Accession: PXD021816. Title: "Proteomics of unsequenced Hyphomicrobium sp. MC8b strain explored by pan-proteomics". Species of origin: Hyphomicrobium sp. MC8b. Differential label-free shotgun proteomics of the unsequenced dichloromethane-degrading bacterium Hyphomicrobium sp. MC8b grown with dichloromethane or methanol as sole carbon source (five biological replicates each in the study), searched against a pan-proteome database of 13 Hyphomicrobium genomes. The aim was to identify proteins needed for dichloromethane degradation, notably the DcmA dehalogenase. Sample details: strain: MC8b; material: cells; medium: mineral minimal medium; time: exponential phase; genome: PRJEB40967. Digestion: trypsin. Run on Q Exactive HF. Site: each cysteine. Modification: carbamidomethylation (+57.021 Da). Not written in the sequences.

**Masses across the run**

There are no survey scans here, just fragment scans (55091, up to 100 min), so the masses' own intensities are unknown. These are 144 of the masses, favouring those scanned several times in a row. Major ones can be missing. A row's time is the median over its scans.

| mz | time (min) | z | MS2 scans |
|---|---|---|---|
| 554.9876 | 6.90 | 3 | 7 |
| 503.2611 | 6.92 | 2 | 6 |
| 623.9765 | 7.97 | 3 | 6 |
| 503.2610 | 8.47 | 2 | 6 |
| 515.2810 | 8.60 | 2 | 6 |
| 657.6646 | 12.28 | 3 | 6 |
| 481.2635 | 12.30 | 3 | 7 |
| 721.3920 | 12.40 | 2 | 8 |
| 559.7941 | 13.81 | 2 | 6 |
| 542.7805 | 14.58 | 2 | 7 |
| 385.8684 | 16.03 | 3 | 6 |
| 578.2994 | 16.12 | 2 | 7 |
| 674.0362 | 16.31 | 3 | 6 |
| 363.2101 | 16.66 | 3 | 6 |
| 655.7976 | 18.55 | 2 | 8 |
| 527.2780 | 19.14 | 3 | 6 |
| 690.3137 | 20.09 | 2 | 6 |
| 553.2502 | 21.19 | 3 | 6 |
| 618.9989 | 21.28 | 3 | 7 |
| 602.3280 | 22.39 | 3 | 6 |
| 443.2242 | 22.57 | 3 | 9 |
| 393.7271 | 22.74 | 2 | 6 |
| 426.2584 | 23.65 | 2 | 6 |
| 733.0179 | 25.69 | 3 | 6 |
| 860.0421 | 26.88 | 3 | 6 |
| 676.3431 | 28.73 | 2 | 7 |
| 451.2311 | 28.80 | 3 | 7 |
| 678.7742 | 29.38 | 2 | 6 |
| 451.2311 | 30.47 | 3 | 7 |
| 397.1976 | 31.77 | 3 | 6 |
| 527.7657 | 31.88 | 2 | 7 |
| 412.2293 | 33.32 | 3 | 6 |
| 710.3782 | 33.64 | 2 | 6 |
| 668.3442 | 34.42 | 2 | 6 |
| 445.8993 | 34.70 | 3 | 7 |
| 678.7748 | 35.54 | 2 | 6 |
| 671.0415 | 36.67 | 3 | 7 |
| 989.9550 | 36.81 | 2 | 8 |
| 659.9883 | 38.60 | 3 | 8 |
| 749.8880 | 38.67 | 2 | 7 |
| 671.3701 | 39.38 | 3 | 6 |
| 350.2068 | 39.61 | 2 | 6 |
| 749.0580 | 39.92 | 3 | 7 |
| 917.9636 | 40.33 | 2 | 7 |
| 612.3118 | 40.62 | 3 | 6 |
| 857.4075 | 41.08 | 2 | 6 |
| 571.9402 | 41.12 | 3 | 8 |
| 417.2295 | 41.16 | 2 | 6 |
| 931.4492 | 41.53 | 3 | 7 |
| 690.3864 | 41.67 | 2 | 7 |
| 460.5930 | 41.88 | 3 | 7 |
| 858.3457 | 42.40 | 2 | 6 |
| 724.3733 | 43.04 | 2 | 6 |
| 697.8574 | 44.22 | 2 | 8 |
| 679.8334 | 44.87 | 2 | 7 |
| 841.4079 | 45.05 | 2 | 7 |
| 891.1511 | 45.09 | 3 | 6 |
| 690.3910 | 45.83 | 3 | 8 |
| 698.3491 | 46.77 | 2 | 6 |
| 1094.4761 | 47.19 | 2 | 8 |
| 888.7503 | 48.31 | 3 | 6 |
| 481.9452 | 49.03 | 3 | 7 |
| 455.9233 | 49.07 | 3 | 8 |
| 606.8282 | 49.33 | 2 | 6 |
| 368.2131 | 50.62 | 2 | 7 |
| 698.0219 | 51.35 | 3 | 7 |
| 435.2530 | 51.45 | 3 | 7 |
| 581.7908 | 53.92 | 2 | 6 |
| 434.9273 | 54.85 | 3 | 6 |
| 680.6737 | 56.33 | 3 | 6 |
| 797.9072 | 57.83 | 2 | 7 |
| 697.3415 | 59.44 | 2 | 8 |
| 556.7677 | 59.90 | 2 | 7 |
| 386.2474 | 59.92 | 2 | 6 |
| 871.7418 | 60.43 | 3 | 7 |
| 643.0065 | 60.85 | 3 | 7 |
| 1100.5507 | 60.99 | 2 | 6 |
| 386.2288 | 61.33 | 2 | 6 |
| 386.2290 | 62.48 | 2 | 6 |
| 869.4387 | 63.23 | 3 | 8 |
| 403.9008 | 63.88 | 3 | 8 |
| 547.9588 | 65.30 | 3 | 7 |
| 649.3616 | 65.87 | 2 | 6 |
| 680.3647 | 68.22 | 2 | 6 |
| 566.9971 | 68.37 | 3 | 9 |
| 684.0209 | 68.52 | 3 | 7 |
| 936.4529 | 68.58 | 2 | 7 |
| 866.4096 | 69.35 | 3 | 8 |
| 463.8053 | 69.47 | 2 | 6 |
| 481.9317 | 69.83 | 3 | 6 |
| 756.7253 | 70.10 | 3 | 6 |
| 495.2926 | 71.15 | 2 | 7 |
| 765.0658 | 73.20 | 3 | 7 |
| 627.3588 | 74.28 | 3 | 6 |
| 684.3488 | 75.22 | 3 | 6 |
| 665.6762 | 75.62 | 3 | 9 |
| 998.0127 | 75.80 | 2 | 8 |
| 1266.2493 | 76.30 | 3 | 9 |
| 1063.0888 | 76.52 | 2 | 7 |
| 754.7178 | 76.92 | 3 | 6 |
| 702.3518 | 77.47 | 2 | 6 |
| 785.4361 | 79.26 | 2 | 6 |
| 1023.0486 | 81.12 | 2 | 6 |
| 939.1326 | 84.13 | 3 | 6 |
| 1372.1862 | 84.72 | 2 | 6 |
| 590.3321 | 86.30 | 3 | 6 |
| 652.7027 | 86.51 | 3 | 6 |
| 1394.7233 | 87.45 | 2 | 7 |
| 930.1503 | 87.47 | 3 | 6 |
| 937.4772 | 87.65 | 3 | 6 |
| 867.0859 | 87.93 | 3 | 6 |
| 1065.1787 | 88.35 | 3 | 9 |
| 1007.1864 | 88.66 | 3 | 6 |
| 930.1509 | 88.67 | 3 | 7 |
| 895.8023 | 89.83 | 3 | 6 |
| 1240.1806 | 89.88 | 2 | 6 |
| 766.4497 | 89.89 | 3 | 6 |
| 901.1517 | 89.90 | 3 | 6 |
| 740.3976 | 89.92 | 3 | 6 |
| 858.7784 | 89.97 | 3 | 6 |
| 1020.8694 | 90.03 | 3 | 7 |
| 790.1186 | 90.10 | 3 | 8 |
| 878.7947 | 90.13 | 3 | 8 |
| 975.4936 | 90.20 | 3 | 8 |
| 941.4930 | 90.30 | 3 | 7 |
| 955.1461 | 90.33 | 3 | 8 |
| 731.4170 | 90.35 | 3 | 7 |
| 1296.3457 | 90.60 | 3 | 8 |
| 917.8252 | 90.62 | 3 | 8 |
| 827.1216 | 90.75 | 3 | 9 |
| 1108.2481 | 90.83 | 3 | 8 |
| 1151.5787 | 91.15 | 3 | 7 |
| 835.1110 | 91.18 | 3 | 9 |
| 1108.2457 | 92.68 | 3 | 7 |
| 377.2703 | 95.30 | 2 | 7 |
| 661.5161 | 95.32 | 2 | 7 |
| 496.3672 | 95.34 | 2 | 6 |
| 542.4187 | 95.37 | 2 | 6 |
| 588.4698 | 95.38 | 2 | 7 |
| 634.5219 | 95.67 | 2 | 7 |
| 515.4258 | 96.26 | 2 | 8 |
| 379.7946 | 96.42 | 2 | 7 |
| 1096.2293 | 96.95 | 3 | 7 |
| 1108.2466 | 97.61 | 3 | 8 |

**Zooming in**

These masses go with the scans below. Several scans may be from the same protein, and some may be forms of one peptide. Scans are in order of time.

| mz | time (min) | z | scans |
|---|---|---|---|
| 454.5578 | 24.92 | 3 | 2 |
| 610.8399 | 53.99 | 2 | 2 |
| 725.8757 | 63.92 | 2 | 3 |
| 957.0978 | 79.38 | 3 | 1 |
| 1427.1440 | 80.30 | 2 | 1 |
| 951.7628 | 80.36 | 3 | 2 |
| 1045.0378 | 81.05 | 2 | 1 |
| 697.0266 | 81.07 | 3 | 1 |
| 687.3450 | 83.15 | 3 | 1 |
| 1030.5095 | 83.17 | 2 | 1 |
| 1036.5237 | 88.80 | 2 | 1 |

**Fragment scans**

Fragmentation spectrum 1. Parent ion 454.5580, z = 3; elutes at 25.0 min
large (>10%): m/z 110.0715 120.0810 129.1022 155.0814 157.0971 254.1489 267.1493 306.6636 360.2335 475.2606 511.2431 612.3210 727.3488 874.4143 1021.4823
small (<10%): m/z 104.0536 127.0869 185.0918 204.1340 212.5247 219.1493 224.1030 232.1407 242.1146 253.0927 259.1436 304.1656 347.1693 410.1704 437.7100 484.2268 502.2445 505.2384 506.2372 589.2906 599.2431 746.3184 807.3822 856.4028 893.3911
Candidate: SPGVFFDHDRGK (0.99)
Peak identities: 120.0810 is immonium F, 157.0971 is a2, 129.1022 is y1-H2O, 612.3210 is y5, 727.3488 is y6, 155.0814 is int(PG), 110.0715 is immonium H, 874.4143 is y7, 475.2606 is y4, 360.2335 is y3, 306.6636 is y5^2, 511.2431 is y8^2, 1021.4823 is y8, 254.1489 is int(PGV), 185.0918 is b2, 304.1656 is int(GVF), 437.7100 is y7^2, 253.0927 is int(DH), 242.1146 is b3, 502.2445 is y8-H2O^2, 204.1340 is y2, 856.4028 is y7-H2O, 410.1704 is int(FFD), 127.0869 is int(PG-CO), 589.2906 is y10^2, 224.1030 is b3-H2O

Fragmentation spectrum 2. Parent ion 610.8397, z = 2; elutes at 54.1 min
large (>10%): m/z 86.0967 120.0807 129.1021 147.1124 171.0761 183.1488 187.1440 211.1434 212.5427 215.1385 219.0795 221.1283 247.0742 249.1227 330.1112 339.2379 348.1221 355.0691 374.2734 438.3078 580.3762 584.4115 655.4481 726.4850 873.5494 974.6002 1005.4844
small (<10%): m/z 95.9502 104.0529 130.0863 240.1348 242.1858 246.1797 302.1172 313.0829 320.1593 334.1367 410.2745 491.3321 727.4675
Candidate: DMTFAAPLKVK (0.99)
Peak identities: 219.0795 is a2, 129.1021 is y1-H2O, 584.4115 is y5, 330.1112 is b3-H2O, 247.0742 is b2, 726.4850 is y7, 339.2379 is int(PLK), 221.1283 is int(TF-CO), 655.4481 is y6, 348.1221 is b3, 873.5494 is y8, 120.0807 is immonium F, 438.3078 is int(PLKV), 374.2734 is y3, 974.6002 is y9, 249.1227 is int(TF), 147.1124 is y1, 183.1488 is int(PL-CO), 86.0967 is immonium L/I, 211.1434 is int(PL), 246.1797 is y2, 242.1858 is int(LK), 240.1348 is int(AAP), 410.2745 is int(APLK), 320.1593 is int(TFA), 104.0529 is immonium M, 130.0863 is y1-NH3

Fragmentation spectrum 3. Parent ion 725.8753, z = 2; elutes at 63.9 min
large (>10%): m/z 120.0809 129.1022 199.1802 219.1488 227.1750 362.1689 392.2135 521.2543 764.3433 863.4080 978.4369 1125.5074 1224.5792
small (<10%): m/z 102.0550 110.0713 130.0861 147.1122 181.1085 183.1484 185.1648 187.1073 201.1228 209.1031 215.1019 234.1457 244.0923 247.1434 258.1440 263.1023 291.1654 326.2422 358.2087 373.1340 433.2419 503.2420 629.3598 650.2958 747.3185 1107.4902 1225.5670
Candidate: LIVFDVNEETGSK (0.99)
Peak identities: 199.1802 is a2, 227.1750 is b2, 392.2135 is y4, 120.0809 is immonium F, 1125.5074 is y10, 978.4369 is y9, 863.4080 is y8, 764.3433 is y7, 219.1488 is int(VF-CO), 1224.5792 is y11, 362.1689 is int(VFD), 129.1022 is y1-H2O, 521.2543 is y5, 650.2958 is y6, 291.1654 is y3, 326.2422 is b3, 263.1023 is int(FD), 244.0923 is int(NE), 503.2420 is y5-H2O, 373.1340 is int(NEE), 147.1122 is y1, 247.1434 is int(VF), 747.3185 is y7-NH3, 215.1019 is int(DV), 187.1073 is int(DV-CO), 234.1457 is y2, 1107.4902 is y10-H2O, 130.0861 is y1-NH3, 102.0550 is immonium E

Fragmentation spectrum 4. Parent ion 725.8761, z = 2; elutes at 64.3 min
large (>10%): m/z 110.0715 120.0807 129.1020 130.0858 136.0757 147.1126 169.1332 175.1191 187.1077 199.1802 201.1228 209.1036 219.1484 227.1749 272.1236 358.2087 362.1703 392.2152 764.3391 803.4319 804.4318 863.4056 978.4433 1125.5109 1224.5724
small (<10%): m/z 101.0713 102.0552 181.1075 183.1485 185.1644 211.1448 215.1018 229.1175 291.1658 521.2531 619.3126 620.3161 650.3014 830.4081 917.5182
The same precursor as scan 3 and at about the same time. The peaks in common include that scan's y4, y5, y6, y7, y8, y9, y10 and y11.
Candidate: LIVFDVNEETGSK (0.99)
Peak identities: 199.1802 is a2, 227.1749 is b2, 120.0807 is immonium F, 129.1020 is y1-H2O, 392.2152 is y4, 978.4433 is y9, 1125.5109 is y10, 863.4056 is y8, 764.3391 is y7, 147.1126 is y1, 1224.5724 is y11, 362.1703 is int(VFD), 130.0858 is y1-NH3, 187.1077 is int(DV-CO), 215.1018 is int(DV), 291.1658 is y3, 521.2531 is y5, 102.0552 is immonium E, 650.3014 is y6

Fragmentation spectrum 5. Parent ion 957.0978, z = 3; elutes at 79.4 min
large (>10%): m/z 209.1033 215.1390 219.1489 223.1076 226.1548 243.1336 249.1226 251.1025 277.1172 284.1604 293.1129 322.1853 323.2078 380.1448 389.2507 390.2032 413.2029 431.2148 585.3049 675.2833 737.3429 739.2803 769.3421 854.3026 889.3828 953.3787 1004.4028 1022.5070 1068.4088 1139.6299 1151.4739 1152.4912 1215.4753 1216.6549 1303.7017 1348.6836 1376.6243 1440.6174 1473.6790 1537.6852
Candidate: STLEFVSYEFEPPKFDVDECM[Oxidation]QR (0.90)
Peak identities: 769.3421 is y12^2, 1473.6790 is y12-CH4SO, 737.3429 is y12-CH4SO^2, 284.1604 is b3-H2O, 1537.6852 is y12, 1376.6243 is y11-CH4SO, 323.2078 is int(PPK), 1151.4739 is y9-CH4SO, 675.2833 is y5-CH4SO, 380.1448 is int(SYE), 889.3828 is y7-CH4SO, 739.2803 is y5, 431.2148 is b4, 1004.4028 is y8-CH4SO, 390.2032 is int(LEF), 1440.6174 is y11, 1215.4753 is y9, 953.3787 is y7, 585.3049 is int(PPKFD), 413.2029 is b4-H2O, 854.3026 is y6, 1068.4088 is y8

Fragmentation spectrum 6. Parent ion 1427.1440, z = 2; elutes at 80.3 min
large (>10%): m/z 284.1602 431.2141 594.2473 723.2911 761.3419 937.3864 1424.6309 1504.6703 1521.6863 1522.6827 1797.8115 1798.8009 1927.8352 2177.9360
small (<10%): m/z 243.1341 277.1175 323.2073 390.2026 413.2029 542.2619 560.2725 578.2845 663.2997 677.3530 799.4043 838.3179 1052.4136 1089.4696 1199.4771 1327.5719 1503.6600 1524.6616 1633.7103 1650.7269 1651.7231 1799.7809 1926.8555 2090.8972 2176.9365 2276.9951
Relative to scan 5, this peptide measures about 16.00 Da lighter. Shared peaks include that scan's b4. Moved by the same mass: scan 5's y5 to 723.2911, y6 to 838.3179, y7 to 937.3864, y8 to 1052.4136, y9 to 1199.4771.
Candidate: STLEFVSYEFEPPKFDVDECMQR (0.99)
Peak identities: 1522.6827 is y12+i, 1521.6863 is y12, 723.2911 is y5, 937.3864 is y7, 2177.9360 is y17+i, 431.2141 is b4, 1798.8009 is y14+i, 284.1602 is b3-H2O, 1504.6703 is y12-NH3, 1797.8115 is y14, 761.3419 is y12^2, 1424.6309 is y11, 594.2473 is y4, 1651.7231 is y13+i, 243.1341 is int(LE), 1199.4771 is y9, 2176.9365 is y17, 578.2845 is b5, 413.2029 is b4-H2O, 560.2725 is b5-H2O, 390.2026 is int(LEF), 1052.4136 is y8, 1650.7269 is y13, 1926.8555 is y15, 1503.6600 is y12-H2O, 323.2073 is int(PPK), 838.3179 is y6, 1633.7103 is y13-NH3, 277.1175 is int(EF), 1327.5719 is y10, 677.3530 is b6

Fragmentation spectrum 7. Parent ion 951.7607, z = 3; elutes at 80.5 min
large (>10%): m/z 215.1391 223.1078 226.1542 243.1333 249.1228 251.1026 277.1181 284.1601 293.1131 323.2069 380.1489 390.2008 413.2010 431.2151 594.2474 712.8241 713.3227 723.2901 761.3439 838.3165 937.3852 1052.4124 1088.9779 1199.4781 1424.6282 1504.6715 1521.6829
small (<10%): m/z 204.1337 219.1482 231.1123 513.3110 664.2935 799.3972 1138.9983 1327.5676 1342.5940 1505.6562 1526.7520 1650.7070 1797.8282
The same neutral mass as scan 6, at another charge and at about the same time. The peaks in common include scan 6's y7, y8, y9, y10, y11, y12, y12^2 and y13.
Candidate: STLEFVSYEFEPPKFDVDECMQR (0.99)
Peak identities: 1521.6829 is y12, 761.3439 is y12^2, 284.1601 is b3-H2O, 723.2901 is y5, 1199.4781 is y9, 1424.6282 is y11, 937.3852 is y7, 243.1333 is int(LE), 1052.4124 is y8, 277.1181 is int(EF), 323.2069 is int(PPK), 215.1391 is int(TL), 713.3227 is y11^2+i, 251.1026 is int(SY), 293.1131 is int(YE), 431.2151 is b4, 838.3165 is y6, 712.8241 is y11^2, 226.1542 is int(PK), 223.1078 is int(SY-CO), 249.1228 is int(EF-CO), 413.2010 is b4-H2O, 594.2474 is y4, 1088.9779 is y17^2, 390.2008 is int(LEF), 664.2935 is y10^2, 1327.5676 is y10, 1650.7070 is y13

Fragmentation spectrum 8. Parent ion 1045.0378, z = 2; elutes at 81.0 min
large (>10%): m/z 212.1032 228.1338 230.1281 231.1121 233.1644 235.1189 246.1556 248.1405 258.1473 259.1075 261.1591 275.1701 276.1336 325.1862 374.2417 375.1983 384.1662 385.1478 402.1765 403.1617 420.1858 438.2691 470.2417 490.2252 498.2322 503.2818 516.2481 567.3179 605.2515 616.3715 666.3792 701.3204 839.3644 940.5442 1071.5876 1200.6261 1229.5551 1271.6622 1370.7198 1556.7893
Candidate: QFGSIGEVAEMPNLIEVQK (0.99)
Peak identities: 940.5442 is y8, 503.2818 is y4, 1271.6622 is y11, 325.1862 is int(PNL), 1556.7893 is y14, 1071.5876 is y9, 403.1617 is b4-NH3, 258.1473 is y2-NH3, 420.1858 is b4, 616.3715 is y5, 259.1075 is b2-NH3, 374.2417 is y3, 248.1405 is a2, 666.3792 is int(PNLIEV), 1370.7198 is y12, 402.1765 is b4-H2O, 438.2691 is int(PNLI), 1229.5551 is b12-NH3, 212.1032 is int(PN), 276.1336 is b2, 1200.6261 is y10, 701.3204 is b7-H2O, 516.2481 is b5-NH3, 228.1338 is int(NL), 275.1701 is y2

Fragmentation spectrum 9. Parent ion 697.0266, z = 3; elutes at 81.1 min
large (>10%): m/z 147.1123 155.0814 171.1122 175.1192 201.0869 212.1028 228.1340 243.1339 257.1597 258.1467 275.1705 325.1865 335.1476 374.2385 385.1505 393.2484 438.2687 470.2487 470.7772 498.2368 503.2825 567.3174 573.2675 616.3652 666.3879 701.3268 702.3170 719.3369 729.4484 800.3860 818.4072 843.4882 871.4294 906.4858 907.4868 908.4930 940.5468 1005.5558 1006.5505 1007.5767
The same neutral mass as scan 8, in a different charge state and at about the same time. Recurring here: scan 8's y2, y3, y4, y5 and y8.
Candidate: QFGSIGEVAEMPNLIEVQK (0.99)
Peak identities: 940.5468 is y8, 212.1028 is int(PN), 325.1865 is int(PNL), 503.2825 is y4, 201.0869 is int(AE), 701.3268 is b7-H2O, 719.3369 is b7, 567.3174 is int(PNLIE), 616.3652 is y5, 702.3170 is b7-NH3, 258.1467 is y2-NH3, 374.2385 is y3, 438.2687 is int(PNLI), 228.1340 is int(NL), 257.1597 is y2-H2O, 843.4882 is y7, 729.4484 is y6, 275.1705 is y2, 871.4294 is b9-H2O, 800.3860 is b8-H2O, 470.7772 is y8^2, 147.1123 is y1, 171.1122 is int(IG), 818.4072 is b8, 243.1339 is int(IE), 573.2675 is b6-NH3

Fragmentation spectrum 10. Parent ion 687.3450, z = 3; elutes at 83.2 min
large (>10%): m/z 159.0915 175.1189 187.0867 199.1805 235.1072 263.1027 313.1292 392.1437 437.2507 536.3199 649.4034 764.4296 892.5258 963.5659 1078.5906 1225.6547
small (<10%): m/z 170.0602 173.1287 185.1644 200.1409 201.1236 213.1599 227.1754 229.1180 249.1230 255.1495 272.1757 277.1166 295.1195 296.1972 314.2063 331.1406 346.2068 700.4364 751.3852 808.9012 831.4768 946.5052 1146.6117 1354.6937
Candidate: GSWLDFEFDAKDIVYVR (0.99)
Peak identities: 159.0915 is immonium W, 764.4296 is y6, 235.1072 is int(DF-CO), 649.4034 is y5, 1078.5906 is y9, 963.5659 is y8, 1225.6547 is y10, 263.1027 is int(DF), 175.1189 is y1, 313.1292 is b3-H2O, 892.5258 is y7, 536.3199 is y4, 437.2507 is y3, 392.1437 is int(DFE), 277.1166 is int(FE), 249.1230 is int(FE-CO), 185.1644 is int(IV-CO), 229.1180 is int(LD), 200.1409 is int(AK), 1354.6937 is y11, 201.1236 is int(LD-CO), 808.9012 is y13^2, 213.1599 is int(IV), 331.1406 is b3, 751.3852 is y12^2
Looks chimeric with: LLSLDMGALIAGAK, 2+, precursor 686.90. Ions: 227.1754 is b2, 314.2063 is b3, 346.2068 is y4, 700.4364 is y8, 831.4768 is y9, 946.5052 is y10, 1146.6117 is y12

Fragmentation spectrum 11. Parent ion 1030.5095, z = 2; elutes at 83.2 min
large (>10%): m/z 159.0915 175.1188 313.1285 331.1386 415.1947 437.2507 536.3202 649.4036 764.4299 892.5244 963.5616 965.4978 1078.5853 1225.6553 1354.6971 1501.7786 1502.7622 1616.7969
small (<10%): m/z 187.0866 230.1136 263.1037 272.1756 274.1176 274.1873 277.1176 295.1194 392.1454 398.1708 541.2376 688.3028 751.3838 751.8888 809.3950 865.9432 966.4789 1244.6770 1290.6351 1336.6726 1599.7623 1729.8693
The same neutral mass as scan 10, at another charge and at about the same time. Recurring here: that scan's y5, y6, y7, y8, y9, y10, y11 and y12^2.
Candidate: GSWLDFEFDAKDIVYVR (0.99)
Peak identities: 159.0915 is immonium W, 1225.6553 is y10, 1616.7969 is y13, 313.1285 is b3-H2O, 963.5616 is y8, 649.4036 is y5, 1354.6971 is y11, 1078.5853 is y9, 1501.7786 is y12, 764.4299 is y6, 175.1188 is y1, 331.1386 is b3, 892.5244 is y7, 437.2507 is y3, 536.3202 is y4, 415.1947 is int(WLD), 392.1454 is int(DFE), 751.8888 is y12^2+i, 1599.7623 is y13-NH3, 751.3838 is y12^2, 274.1873 is y2, 1729.8693 is y14, 277.1176 is int(FE), 688.3028 is b6-H2O, 263.1037 is int(DF), 541.2376 is b5-H2O, 274.1176 is int(SW)

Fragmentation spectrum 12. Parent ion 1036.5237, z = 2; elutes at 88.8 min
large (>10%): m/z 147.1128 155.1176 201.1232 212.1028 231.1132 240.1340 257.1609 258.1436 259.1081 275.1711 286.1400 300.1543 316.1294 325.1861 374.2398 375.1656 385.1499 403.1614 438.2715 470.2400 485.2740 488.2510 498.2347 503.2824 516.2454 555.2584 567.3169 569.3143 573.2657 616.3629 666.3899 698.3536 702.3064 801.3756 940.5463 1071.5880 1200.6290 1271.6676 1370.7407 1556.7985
Compared with scan 9, the neutral mass is about 17.03 Da lighter. The peaks in common include that scan's y1, y2, y3, y4, y5 and y8. Moved by the same mass: that scan's b7 to 702.3064, b8 to 801.3756.
Candidate: [Gln->pyro-Glu]-QFGSIGEVAEMPNLIEVQK (0.99)
Peak identities: 385.1499 is b4-H2O, 940.5463 is y8, 498.2347 is b5-H2O, 403.1614 is b4, 503.2824 is y4, 1271.6676 is y11, 325.1861 is int(PNL), 573.2657 is b6, 1071.5880 is y9, 516.2454 is b5, 702.3064 is b7, 567.3169 is int(PNLIE), 212.1028 is int(PN), 374.2398 is y3, 488.2510 is a5, 1370.7407 is y12, 258.1436 is y2-NH3, 300.1543 is int(IGE), 259.1081 is b2, 555.2584 is b6-H2O, 1200.6290 is y10, 438.2715 is int(PNLI), 375.1656 is a4, 616.3629 is y5, 275.1711 is y2, 801.3756 is b8, 485.2740 is y4-H2O, 231.1132 is a2, 286.1400 is int(GEV), 1556.7985 is y14, 257.1609 is y2-H2O, 147.1128 is y1, 201.1232 is int(SI), 316.1294 is b3

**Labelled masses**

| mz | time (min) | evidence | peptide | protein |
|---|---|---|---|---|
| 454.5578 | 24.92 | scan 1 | SPGVFFDHDRGK | rpoB |
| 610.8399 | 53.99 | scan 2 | DMTFAAPLKVK | a variant or close relative of rpoB |
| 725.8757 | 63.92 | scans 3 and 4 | LIVFDVNEETGSK | rpoB |
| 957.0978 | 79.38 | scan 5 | STLEFVSYEFEPPKFDVDECM[Oxidation]QR | rpoB |
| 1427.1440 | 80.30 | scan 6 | STLEFVSYEFEPPKFDVDECMQR | rpoB |
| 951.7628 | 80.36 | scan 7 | STLEFVSYEFEPPKFDVDECMQR | rpoB |
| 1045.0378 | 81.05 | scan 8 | QFGSIGEVAEMPNLIEVQK | rpoB |
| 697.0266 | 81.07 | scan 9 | QFGSIGEVAEMPNLIEVQK | rpoB |
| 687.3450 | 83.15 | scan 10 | GSWLDFEFDAKDIVYVR | rpoB |
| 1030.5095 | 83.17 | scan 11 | GSWLDFEFDAKDIVYVR | rpoB |
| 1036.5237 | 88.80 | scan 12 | [Gln->pyro-Glu]-QFGSIGEVAEMPNLIEVQK | rpoB |

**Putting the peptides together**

- Scans 1, 2, 3, 4, 5, 6, 7, 8, 9, 10, 11 and 12: 6 peptides of DNA-directed RNA polymerase subunit beta (rpoB, N0BCF3, Hyphomicrobium denitrificans) or of its close relatives.